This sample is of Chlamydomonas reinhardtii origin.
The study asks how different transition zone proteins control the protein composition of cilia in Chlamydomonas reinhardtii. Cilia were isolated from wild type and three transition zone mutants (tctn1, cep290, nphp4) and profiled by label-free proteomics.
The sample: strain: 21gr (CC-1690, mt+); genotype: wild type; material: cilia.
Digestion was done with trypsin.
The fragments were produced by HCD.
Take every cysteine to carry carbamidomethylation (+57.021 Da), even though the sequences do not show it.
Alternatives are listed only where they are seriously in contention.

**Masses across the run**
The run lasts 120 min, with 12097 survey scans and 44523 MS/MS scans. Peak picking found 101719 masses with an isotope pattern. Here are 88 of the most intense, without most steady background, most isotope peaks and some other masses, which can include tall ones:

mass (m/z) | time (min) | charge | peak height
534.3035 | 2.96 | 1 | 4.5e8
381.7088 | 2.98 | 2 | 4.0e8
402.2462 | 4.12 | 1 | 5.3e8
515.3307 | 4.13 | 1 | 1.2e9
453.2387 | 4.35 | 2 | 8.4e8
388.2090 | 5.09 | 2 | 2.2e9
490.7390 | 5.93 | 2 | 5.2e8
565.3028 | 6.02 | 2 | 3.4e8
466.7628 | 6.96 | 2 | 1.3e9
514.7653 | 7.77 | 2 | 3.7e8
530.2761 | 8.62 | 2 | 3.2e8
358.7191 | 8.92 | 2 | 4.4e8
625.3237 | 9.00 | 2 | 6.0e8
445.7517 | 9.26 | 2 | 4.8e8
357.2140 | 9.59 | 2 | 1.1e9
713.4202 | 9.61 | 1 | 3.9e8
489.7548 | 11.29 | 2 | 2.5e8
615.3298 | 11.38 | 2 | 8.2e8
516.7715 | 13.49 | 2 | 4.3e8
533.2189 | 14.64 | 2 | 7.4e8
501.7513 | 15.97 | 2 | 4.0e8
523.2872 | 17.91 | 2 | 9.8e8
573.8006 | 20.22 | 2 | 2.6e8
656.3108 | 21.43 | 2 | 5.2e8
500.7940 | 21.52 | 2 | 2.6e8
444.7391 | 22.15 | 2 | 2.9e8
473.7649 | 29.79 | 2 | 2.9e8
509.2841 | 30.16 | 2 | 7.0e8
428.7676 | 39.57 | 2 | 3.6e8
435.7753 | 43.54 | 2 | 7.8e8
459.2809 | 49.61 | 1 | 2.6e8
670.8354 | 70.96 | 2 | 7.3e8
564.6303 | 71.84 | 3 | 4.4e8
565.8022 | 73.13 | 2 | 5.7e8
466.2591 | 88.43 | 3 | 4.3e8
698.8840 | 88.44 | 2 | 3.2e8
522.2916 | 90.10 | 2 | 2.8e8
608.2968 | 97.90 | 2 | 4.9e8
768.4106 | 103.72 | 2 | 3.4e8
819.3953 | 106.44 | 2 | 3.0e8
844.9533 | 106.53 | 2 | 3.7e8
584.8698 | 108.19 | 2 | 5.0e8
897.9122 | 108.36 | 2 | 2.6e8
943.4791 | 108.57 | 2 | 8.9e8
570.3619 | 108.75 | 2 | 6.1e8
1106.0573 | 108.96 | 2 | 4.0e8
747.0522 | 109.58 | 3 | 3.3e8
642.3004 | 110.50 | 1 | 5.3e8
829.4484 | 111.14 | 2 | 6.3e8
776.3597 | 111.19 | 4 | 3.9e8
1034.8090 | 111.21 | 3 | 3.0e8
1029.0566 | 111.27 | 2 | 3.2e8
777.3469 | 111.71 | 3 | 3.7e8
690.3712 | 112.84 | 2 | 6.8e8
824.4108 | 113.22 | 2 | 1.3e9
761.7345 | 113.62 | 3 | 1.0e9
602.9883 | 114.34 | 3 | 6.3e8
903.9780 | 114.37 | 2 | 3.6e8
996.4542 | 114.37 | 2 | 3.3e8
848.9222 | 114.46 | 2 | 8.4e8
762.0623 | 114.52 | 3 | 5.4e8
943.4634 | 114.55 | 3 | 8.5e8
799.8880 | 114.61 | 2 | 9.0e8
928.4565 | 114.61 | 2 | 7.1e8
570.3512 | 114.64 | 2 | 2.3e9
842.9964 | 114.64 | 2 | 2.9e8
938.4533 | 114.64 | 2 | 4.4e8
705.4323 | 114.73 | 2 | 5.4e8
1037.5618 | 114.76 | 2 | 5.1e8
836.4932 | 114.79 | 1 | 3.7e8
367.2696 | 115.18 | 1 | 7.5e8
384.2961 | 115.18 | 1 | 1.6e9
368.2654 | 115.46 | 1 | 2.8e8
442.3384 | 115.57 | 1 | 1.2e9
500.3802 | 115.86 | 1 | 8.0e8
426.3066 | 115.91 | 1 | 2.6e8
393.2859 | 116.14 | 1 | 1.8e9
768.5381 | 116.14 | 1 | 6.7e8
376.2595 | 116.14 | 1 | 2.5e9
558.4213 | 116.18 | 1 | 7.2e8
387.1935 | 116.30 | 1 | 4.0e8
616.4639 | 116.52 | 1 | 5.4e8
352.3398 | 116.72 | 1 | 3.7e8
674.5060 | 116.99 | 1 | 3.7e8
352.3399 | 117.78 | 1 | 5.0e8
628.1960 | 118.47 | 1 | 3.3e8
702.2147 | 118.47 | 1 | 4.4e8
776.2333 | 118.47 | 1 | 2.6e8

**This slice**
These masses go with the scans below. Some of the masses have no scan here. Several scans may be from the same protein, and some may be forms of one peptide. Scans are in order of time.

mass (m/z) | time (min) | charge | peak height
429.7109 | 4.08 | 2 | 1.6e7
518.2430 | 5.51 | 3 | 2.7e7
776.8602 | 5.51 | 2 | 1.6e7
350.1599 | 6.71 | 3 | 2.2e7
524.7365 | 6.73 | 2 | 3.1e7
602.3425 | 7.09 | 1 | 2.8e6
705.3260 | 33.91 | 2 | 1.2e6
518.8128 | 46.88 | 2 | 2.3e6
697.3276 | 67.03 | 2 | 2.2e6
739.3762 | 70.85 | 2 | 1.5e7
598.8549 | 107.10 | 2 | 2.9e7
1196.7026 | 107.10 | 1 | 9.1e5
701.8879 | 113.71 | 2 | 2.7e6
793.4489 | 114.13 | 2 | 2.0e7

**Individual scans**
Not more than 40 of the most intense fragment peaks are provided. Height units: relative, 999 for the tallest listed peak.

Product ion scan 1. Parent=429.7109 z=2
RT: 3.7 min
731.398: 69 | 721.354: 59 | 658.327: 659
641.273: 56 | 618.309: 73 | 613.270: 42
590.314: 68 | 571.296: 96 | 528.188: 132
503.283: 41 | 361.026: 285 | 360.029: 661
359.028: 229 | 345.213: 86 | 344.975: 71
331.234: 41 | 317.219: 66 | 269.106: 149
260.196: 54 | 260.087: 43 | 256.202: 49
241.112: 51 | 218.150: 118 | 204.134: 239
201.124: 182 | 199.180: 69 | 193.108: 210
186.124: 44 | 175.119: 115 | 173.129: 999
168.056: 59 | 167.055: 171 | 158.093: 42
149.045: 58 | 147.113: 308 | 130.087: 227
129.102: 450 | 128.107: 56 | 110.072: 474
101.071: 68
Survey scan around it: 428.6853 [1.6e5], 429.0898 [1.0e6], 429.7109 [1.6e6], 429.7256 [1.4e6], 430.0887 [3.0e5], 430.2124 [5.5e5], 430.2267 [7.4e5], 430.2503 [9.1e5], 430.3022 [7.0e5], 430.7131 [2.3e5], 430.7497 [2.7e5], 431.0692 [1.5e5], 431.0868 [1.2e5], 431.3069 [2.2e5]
Possible identities:
1. HMSGDLAK [firm, 99%]
Fragment assignments:
731.398: 69 ? | 721.354: 59 y7 | 658.327: 659 ?
641.273: 56 b6 | 618.309: 73 ? | 613.270: 42 ?
590.314: 68 y6 | 571.296: 96 ? | 528.188: 132 b5
503.283: 41 y5 | 361.026: 285 ? | 360.029: 661 ?
359.028: 229 ? | 345.213: 86 ? | 344.975: 71 ?
331.234: 41 y3 | 317.219: 66 ? | 269.106: 149 b2
260.196: 54 ? | 260.087: 43 internal SGD | 256.202: 49 ?
241.112: 51 a2 | 218.150: 118 y2 | 204.134: 239 ?
201.124: 182 y2-NH3 | 199.180: 69 ? | 193.108: 210 ?
186.124: 44 ? | 175.119: 115 ? | 173.129: 999 ?
168.056: 59 ? | 167.055: 171 ? | 158.093: 42 ?
149.045: 58 ? | 147.113: 308 y1 | 130.087: 227 y1-NH3
129.102: 450 y1-H2O | 128.107: 56 ? | 110.072: 474 imm(H)
101.071: 68 ?

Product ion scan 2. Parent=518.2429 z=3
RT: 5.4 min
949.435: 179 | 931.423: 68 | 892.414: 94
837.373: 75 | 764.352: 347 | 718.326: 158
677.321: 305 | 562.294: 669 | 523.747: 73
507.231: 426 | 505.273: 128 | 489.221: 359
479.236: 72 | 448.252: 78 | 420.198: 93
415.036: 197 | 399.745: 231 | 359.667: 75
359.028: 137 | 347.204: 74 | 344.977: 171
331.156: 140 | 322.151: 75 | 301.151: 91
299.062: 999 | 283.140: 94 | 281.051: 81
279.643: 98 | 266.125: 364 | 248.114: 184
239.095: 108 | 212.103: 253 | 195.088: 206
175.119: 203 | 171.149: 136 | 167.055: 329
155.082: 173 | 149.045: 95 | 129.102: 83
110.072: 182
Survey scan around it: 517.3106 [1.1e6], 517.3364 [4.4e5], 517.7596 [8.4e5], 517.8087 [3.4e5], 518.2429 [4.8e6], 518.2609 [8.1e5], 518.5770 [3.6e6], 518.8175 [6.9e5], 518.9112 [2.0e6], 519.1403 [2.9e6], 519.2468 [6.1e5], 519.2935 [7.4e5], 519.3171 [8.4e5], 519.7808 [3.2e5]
Possible identities:
1. HGAPGSPGGASDGGTTAR [firm, 99%]
Fragment assignments:
949.435: 179 y11 | 931.423: 68 y11-H2O | 892.414: 94 y10
837.373: 75 ? | 764.352: 347 y8 | 718.326: 158 b9
677.321: 305 y7 | 562.294: 669 y6 | 523.747: 73 y12^2
507.231: 426 b6 | 505.273: 128 y5 | 489.221: 359 b6-H2O
479.236: 72 a6 | 448.252: 78 y4 | 420.198: 93 b5
415.036: 197 ? | 399.745: 231 ? | 359.667: 75 b9^2
359.028: 137 ? | 347.204: 74 y3 | 344.977: 171 ?
331.156: 140 b8^2 | 322.151: 75 b8-H2O^2 | 301.151: 91 ?
299.062: 999 ? | 283.140: 94 internal GAPG | 281.051: 81 ?
279.643: 98 ? | 266.125: 364 b3 | 248.114: 184 b3-H2O
239.095: 108 ? | 212.103: 253 internal PGG | 195.088: 206 b2
175.119: 203 y1 | 171.149: 136 ? | 167.055: 329 ?
155.082: 173 internal PG | 149.045: 95 ? | 129.102: 83 ?
110.072: 182 imm(H)

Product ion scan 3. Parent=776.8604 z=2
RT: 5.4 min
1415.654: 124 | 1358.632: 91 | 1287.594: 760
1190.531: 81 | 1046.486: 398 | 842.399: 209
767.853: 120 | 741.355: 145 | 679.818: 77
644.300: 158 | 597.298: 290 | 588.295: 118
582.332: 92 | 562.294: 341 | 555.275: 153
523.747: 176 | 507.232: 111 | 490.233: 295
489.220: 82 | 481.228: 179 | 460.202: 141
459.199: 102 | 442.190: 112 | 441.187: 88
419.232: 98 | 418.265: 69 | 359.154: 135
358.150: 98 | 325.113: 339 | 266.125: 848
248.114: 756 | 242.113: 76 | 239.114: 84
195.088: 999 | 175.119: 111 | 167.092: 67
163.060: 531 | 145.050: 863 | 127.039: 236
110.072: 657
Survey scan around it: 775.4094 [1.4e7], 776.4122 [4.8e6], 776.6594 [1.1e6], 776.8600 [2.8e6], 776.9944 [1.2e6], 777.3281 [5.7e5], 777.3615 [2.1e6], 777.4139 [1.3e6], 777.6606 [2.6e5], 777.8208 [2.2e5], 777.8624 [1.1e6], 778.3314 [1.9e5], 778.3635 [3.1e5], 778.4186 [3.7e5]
Same neutral mass as scan 2, in a different charge state and at about the same time. The peaks in common include that scan's b2, b3, b6, y1, y6 and y12^2.
Possible identities:
1. HGAPGSPGGASDGGTTAR [good, 90%]
Fragment assignments:
1415.654: 124 y17 | 1358.632: 91 y16 | 1287.594: 760 y15
1190.531: 81 y14 | 1046.486: 398 y12 | 842.399: 209 ?
767.853: 120 p-H2O^2 | 741.355: 145 ? | 679.818: 77 y16^2
644.300: 158 y15^2 | 597.298: 290 ? | 588.295: 118 ?
582.332: 92 ? | 562.294: 341 y6 | 555.275: 153 ?
523.747: 176 y12^2 | 507.232: 111 b6 | 490.233: 295 ?
489.220: 82 b6-H2O | 481.228: 179 ? | 460.202: 141 ?
459.199: 102 ? | 442.190: 112 ? | 441.187: 88 ?
419.232: 98 ? | 418.265: 69 ? | 359.154: 135 ?
358.150: 98 ? | 325.113: 339 ? | 266.125: 848 b3
248.114: 756 b3-H2O | 242.113: 76 internal PGS | 239.114: 84 ?
195.088: 999 b2 | 175.119: 111 y1 | 167.092: 67 a2
163.060: 531 ? | 145.050: 863 ? | 127.039: 236 ?
110.072: 657 imm(H)

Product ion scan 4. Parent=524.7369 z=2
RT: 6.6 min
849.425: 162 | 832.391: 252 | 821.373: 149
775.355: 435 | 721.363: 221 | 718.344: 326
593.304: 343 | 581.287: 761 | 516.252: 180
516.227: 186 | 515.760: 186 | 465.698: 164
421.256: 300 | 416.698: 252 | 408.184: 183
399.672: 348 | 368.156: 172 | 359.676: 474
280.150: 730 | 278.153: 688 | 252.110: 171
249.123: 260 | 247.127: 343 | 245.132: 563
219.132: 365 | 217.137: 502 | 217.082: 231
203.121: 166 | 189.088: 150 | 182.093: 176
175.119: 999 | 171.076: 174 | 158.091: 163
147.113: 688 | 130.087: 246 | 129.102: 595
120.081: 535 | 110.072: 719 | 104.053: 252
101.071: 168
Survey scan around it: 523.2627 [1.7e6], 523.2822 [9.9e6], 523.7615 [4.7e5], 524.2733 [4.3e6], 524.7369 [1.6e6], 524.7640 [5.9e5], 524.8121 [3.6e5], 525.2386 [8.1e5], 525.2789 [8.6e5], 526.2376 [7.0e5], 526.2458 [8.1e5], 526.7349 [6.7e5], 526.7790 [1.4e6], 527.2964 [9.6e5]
Possible identities:
1. TDNHCFVR [firm, 99%]
Fragment assignments:
849.425: 162 ? | 832.391: 252 y6 | 821.373: 149 ?
775.355: 435 ? | 721.363: 221 ? | 718.344: 326 y5
593.304: 343 ? | 581.287: 761 y4 | 516.252: 180 ?
516.227: 186 p-NH3^2 | 515.760: 186 ? | 465.698: 164 y7-NH3^2
421.256: 300 y3 | 416.698: 252 y6^2 | 408.184: 183 y6-NH3^2
399.672: 348 ? | 368.156: 172 ? | 359.676: 474 y5^2
280.150: 730 ? | 278.153: 688 ? | 252.110: 171 internal NH
249.123: 260 ? | 247.127: 343 ? | 245.132: 563 ?
219.132: 365 ? | 217.137: 502 ? | 217.082: 231 b2
203.121: 166 ? | 189.088: 150 a2 | 182.093: 176 ?
175.119: 999 y1 | 171.076: 174 ? | 158.091: 163 y1-NH3
147.113: 688 ? | 130.087: 246 ? | 129.102: 595 ?
120.081: 535 imm(F) | 110.072: 719 imm(H) | 104.053: 252 ?
101.071: 168 ?

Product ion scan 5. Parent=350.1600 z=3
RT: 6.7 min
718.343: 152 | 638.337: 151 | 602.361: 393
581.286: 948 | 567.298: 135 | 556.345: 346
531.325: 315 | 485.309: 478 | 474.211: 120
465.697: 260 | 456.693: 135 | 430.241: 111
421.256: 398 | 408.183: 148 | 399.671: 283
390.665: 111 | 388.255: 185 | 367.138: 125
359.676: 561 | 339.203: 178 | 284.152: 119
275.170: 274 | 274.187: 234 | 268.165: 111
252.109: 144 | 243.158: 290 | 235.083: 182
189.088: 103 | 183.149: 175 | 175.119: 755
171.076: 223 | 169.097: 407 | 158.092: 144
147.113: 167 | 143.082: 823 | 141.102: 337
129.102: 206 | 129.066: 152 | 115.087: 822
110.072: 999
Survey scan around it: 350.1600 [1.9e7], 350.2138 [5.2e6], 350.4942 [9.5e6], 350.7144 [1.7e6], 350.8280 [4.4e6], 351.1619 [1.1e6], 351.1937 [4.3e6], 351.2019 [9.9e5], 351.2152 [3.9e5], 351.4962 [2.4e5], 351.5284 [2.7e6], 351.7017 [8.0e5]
The same neutral mass as scan 4, in a different charge state and at about the same time. The peaks in common include scan 4's y1, y3, y4, y5 and y5^2.
Possible identities:
1. TDNHCFVR [firm, 99%]
Fragment assignments:
718.343: 152 y5 | 638.337: 151 ? | 602.361: 393 ?
581.286: 948 y4 | 567.298: 135 ? | 556.345: 346 ?
531.325: 315 ? | 485.309: 478 ? | 474.211: 120 y7^2
465.697: 260 y7-NH3^2 | 456.693: 135 ? | 430.241: 111 ?
421.256: 398 y3 | 408.183: 148 y6-NH3^2 | 399.671: 283 ?
390.665: 111 ? | 388.255: 185 ? | 367.138: 125 internal DNH
359.676: 561 y5^2 | 339.203: 178 ? | 284.152: 119 ?
275.170: 274 ? | 274.187: 234 y2 | 268.165: 111 ?
252.109: 144 ? | 243.158: 290 ? | 235.083: 182 ?
189.088: 103 a2 | 183.149: 175 ? | 175.119: 755 y1
171.076: 223 ? | 169.097: 407 ? | 158.092: 144 y1-NH3
147.113: 167 ? | 143.082: 823 ? | 141.102: 337 ?
129.102: 206 ? | 129.066: 152 ? | 115.087: 822 ?
110.072: 999 imm(H)

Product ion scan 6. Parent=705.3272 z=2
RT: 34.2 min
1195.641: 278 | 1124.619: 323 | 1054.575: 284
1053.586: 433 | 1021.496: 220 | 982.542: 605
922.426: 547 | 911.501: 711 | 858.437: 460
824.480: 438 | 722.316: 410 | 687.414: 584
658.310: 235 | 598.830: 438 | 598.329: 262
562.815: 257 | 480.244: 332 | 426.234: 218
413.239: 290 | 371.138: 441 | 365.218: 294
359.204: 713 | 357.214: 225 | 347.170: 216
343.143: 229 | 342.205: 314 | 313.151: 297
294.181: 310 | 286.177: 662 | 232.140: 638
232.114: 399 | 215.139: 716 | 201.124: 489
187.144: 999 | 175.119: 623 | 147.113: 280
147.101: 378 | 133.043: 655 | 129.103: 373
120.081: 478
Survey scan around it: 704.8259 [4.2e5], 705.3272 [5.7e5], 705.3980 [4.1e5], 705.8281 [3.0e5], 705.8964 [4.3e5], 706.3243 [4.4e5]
Possible identities:
1. EVCVTVTM(ox)DPSR [good, 90%]
Fragment assignments:
1195.641: 278 ? | 1124.619: 323 ? | 1054.575: 284 ?
1053.586: 433 ? | 1021.496: 220 y9 | 982.542: 605 ?
922.426: 547 y8 | 911.501: 711 ? | 858.437: 460 y8-CH4SO
824.480: 438 ? | 722.316: 410 y6 | 687.414: 584 ?
658.310: 235 ? | 598.830: 438 ? | 598.329: 262 ?
562.815: 257 ? | 480.244: 332 ? | 426.234: 218 ?
413.239: 290 ? | 371.138: 441 b3-H2O | 365.218: 294 ?
359.204: 713 y3 | 357.214: 225 ? | 347.170: 216 ?
343.143: 229 ? | 342.205: 314 ? | 313.151: 297 ?
294.181: 310 ? | 286.177: 662 ? | 232.140: 638 ?
232.114: 399 ? | 215.139: 716 ? | 201.124: 489 a2
187.144: 999 ? | 175.119: 623 y1 | 147.113: 280 ?
147.101: 378 ? | 133.043: 655 imm(C(cam)) | 129.103: 373 ?
120.081: 478 ?

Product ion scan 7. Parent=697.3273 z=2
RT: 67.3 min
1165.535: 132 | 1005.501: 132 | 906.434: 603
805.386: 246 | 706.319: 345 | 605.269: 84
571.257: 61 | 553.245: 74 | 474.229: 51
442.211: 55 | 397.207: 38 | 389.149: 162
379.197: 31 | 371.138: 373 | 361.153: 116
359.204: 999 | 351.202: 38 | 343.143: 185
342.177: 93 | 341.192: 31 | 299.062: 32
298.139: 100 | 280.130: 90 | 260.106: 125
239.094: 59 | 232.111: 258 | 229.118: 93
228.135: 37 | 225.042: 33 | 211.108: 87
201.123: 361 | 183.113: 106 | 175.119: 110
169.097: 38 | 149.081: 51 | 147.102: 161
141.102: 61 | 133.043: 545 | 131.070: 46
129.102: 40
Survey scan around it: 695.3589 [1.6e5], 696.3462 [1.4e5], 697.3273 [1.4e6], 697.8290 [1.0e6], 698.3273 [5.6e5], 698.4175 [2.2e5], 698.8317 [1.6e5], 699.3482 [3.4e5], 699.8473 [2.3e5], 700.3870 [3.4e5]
Against scan 6, this peptide measures about 16.00 Da lighter. Recurring here: that scan's y1 and y3. Shifted by that mass: scan 6's y6 to 706.32, y8 to 906.43, y9 to 1005.50.
Possible identities:
1. EVCVTVTMDPSR [firm, 99%]
Fragment assignments:
1165.535: 132 y10 | 1005.501: 132 y9 | 906.434: 603 y8
805.386: 246 y7 | 706.319: 345 y6 | 605.269: 84 y5
571.257: 61 b5-H2O | 553.245: 74 ? | 474.229: 51 y4
442.211: 55 ? | 397.207: 38 ? | 389.149: 162 b3
379.197: 31 ? | 371.138: 373 b3-H2O | 361.153: 116 a3
359.204: 999 y3 | 351.202: 38 ? | 343.143: 185 ?
342.177: 93 y3-NH3 | 341.192: 31 y3-H2O | 299.062: 32 ?
298.139: 100 ? | 280.130: 90 ? | 260.106: 125 internal VC
239.094: 59 ? | 232.111: 258 internal VC-CO | 229.118: 93 b2
228.135: 37 ? | 225.042: 33 ? | 211.108: 87 b2-H2O
201.123: 361 a2 | 183.113: 106 ? | 175.119: 110 y1
169.097: 38 ? | 149.081: 51 ? | 147.102: 161 ?
141.102: 61 ? | 133.043: 545 imm(C(cam)) | 131.070: 46 ?
129.102: 40 ?

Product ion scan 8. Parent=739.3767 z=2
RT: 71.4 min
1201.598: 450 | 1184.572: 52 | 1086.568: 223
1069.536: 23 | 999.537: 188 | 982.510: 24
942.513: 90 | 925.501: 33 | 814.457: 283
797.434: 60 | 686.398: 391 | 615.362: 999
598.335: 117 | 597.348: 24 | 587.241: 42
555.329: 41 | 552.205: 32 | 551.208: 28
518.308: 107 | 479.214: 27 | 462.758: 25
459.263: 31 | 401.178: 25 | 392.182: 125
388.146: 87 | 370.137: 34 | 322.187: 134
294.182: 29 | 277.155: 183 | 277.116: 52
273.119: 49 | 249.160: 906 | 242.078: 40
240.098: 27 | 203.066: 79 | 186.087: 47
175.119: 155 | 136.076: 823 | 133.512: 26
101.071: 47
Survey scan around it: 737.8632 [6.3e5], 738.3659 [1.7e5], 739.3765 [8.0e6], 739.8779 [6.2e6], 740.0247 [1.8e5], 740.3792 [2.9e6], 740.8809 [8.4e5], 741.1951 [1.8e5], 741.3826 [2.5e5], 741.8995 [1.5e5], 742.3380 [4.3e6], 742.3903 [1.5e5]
Possible identities:
1. YIDSGQQAPPVFR [firm, 99%]
Fragment assignments:
1201.598: 450 y11 | 1184.572: 52 y11-NH3 | 1086.568: 223 y10
1069.536: 23 y10-NH3 | 999.537: 188 y9 | 982.510: 24 y9-NH3
942.513: 90 y8 | 925.501: 33 ? | 814.457: 283 y7
797.434: 60 y7-NH3 | 686.398: 391 y6 | 615.362: 999 y5
598.335: 117 y5-NH3 | 597.348: 24 ? | 587.241: 42 ?
555.329: 41 ? | 552.205: 32 ? | 551.208: 28 ?
518.308: 107 y4 | 479.214: 27 b4 | 462.758: 25 ?
459.263: 31 ? | 401.178: 25 internal SGQQ | 392.182: 125 b3
388.146: 87 internal DSGQ | 370.137: 34 ? | 322.187: 134 y2
294.182: 29 internal PPV | 277.155: 183 b2 | 277.116: 52 ?
273.119: 49 internal SGQ | 249.160: 906 a2 | 242.078: 40 ?
240.098: 27 ? | 203.066: 79 internal DS | 186.087: 47 internal GQ
175.119: 155 y1 | 136.076: 823 imm(Y) | 133.512: 26 ?
101.071: 47 imm(Q)

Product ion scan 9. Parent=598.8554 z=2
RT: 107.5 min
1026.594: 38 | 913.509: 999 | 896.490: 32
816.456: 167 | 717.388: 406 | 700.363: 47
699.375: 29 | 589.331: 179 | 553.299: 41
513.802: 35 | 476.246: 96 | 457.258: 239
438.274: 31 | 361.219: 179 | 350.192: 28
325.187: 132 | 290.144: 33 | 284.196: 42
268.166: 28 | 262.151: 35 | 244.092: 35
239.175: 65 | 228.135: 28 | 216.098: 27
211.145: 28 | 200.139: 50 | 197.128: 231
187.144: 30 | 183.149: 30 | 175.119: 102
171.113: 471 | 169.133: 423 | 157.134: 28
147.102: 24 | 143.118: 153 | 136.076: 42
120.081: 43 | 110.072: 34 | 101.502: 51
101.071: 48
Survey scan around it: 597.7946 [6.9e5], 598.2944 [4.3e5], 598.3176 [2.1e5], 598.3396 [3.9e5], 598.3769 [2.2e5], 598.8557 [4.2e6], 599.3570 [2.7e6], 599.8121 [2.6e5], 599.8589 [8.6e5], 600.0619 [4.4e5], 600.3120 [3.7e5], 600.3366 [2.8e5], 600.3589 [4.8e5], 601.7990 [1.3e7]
Possible identities:
1. VAIPVQLDVSR [firm, 99%]
Fragment assignments:
1026.594: 38 y9 | 913.509: 999 y8 | 896.490: 32 y8-NH3
816.456: 167 y7 | 717.388: 406 y6 | 700.363: 47 y6-NH3
699.375: 29 y6-H2O | 589.331: 179 y5 | 553.299: 41 internal PVQLD
513.802: 35 y9^2 | 476.246: 96 y4 | 457.258: 239 y8^2
438.274: 31 internal IPVQ | 361.219: 179 y3 | 350.192: 28 y6-H2O^2
325.187: 132 internal PVQ | 290.144: 33 ? | 284.196: 42 b3
268.166: 28 ? | 262.151: 35 y2 | 244.092: 35 ?
239.175: 65 ? | 228.135: 28 internal VQ | 216.098: 27 ?
211.145: 28 internal IP | 200.139: 50 internal VQ-CO | 197.128: 231 internal PV
187.144: 30 ? | 183.149: 30 internal IP-CO | 175.119: 102 y1
171.113: 471 b2 | 169.133: 423 internal PV-CO | 157.134: 28 ?
147.102: 24 ? | 143.118: 153 a2 | 136.076: 42 ?
120.081: 43 ? | 110.072: 34 ? | 101.502: 51 ?
101.071: 48 imm(Q)

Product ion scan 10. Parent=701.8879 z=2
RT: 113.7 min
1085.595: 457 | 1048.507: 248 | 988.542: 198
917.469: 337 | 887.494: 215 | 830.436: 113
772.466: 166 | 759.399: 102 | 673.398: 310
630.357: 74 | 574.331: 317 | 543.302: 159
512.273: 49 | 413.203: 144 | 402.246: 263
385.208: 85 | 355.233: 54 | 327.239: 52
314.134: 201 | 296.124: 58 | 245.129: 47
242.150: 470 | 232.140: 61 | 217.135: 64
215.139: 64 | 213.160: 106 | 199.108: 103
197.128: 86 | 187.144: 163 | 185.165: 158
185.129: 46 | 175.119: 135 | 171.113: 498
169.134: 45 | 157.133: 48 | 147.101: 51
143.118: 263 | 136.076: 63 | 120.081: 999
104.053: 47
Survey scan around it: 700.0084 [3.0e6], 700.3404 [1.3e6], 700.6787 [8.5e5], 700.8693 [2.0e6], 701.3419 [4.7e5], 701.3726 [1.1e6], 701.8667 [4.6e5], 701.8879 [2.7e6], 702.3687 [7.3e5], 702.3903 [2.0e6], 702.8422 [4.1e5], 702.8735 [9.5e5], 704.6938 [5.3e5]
Possible identities:
1. GLFPTDVVGTQLR [firm, 99%]
Fragment assignments:
1085.595: 457 y10 | 1048.507: 248 ? | 988.542: 198 y9
917.469: 337 ? | 887.494: 215 y8 | 830.436: 113 ?
772.466: 166 y7 | 759.399: 102 ? | 673.398: 310 y6
630.357: 74 ? | 574.331: 317 y5 | 543.302: 159 y10^2
512.273: 49 internal PTDVV | 413.203: 144 internal PTDV | 402.246: 263 ?
385.208: 85 ? | 355.233: 54 ? | 327.239: 52 ?
314.134: 201 internal PTD | 296.124: 58 internal PTD-H2O | 245.129: 47 internal FP
242.150: 470 internal QL | 232.140: 61 ? | 217.135: 64 internal FP-CO
215.139: 64 ? | 213.160: 106 ? | 199.108: 103 internal PT
197.128: 86 ? | 187.144: 163 ? | 185.165: 158 ?
185.129: 46 ? | 175.119: 135 y1 | 171.113: 498 b2
169.134: 45 ? | 157.133: 48 ? | 147.101: 51 ?
143.118: 263 a2 | 136.076: 63 ? | 120.081: 999 imm(F)
104.053: 47 ?

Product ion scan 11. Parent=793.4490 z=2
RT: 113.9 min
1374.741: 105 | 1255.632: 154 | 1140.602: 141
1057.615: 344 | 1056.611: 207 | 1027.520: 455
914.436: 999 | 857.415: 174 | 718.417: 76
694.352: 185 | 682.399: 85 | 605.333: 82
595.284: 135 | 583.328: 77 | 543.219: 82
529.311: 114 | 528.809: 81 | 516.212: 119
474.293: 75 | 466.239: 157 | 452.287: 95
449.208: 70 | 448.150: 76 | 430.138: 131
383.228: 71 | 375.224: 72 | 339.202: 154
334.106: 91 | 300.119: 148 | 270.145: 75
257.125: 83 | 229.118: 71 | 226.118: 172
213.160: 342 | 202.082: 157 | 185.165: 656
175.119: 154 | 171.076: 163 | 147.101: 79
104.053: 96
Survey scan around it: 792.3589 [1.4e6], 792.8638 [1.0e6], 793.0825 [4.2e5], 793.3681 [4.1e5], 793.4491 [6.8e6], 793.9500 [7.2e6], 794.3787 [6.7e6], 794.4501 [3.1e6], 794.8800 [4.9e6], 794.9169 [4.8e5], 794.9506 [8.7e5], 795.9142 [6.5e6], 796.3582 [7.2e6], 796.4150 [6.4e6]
Possible identities:
1. LVSTEPQLLMVVEK [good, 90%]
Fragment assignments:
1374.741: 105 ? | 1255.632: 154 ? | 1140.602: 141 ?
1057.615: 344 ? | 1056.611: 207 y9 | 1027.520: 455 ?
914.436: 999 ? | 857.415: 174 ? | 718.417: 76 y6
694.352: 185 ? | 682.399: 85 internal PQLLMV | 605.333: 82 y5
595.284: 135 ? | 583.328: 77 internal PQLLM | 543.219: 82 ?
529.311: 114 ? | 528.809: 81 y9^2 | 516.212: 119 ?
474.293: 75 y4 | 466.239: 157 ? | 452.287: 95 internal PQLL
449.208: 70 ? | 448.150: 76 ? | 430.138: 131 ?
383.228: 71 b4-H2O | 375.224: 72 y3 | 339.202: 154 internal PQL
334.106: 91 ? | 300.119: 148 ? | 270.145: 75 ?
257.125: 83 ? | 229.118: 71 ? | 226.118: 172 ?
213.160: 342 b2 | 202.082: 157 ? | 185.165: 656 a2
175.119: 154 ? | 171.076: 163 ? | 147.101: 79 ?
104.053: 96 imm(M)
Likely also present: GGSMDLLGYVEYQR, charge 2, m/z 794.38; its peaks: 175.12 = y1, 202.08 = b3, 448.15 = b5, 466.24 = y3, 595.28 = y4, 694.35 = y5, 857.42 = y6, 914.44 = y7, 1027.52 = y8, 1140.60 = y9, 1255.63 = y10

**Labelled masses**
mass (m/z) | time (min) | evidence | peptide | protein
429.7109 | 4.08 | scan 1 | HMSGDLAK | PAS domain-containing protein (A0A2K3DGM5)
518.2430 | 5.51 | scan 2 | HGAPGSPGGASDGGTTAR | PAS domain-containing protein (A0A2K3DGM5)
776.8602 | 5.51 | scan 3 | HGAPGSPGGASDGGTTAR | PAS domain-containing protein (A0A2K3DGM5)
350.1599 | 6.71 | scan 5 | TDNHCFVR | PAS domain-containing protein (A0A2K3DGM5)
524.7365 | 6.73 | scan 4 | TDNHCFVR | PAS domain-containing protein (A0A2K3DGM5)
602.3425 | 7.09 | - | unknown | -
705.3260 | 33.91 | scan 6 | EVCVTVTM(ox)DPSR | PAS domain-containing protein (A0A2K3DGM5)
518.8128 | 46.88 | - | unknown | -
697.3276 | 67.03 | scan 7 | EVCVTVTMDPSR | PAS domain-containing protein (A0A2K3DGM5)
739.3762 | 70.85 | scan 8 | YIDSGQQAPPVFR | PAS domain-containing protein (A0A2K3DGM5)
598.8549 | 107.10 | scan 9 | VAIPVQLDVSR | PAS domain-containing protein (A0A2K3DGM5)
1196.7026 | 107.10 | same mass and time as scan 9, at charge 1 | VAIPVQLDVSR | PAS domain-containing protein (A0A2K3DGM5)
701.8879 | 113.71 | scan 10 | GLFPTDVVGTQLR | PAS domain-containing protein (A0A2K3DGM5)
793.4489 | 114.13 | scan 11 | LVSTEPQLLMVVEK | PAS domain-containing protein (A0A2K3DGM5)

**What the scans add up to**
- Scans 1, 2, 3, 4, 5, 6, 7, 8, 9, 10 and 11: 8 peptides of PAS domain-containing protein (CHLRE_08g362100v5, A0A2K3DGM5). These scans cover residues 663-675, 686-696, 742-754, 815-840, 848-859, 868-881 and 887-894 of its 2848 residues.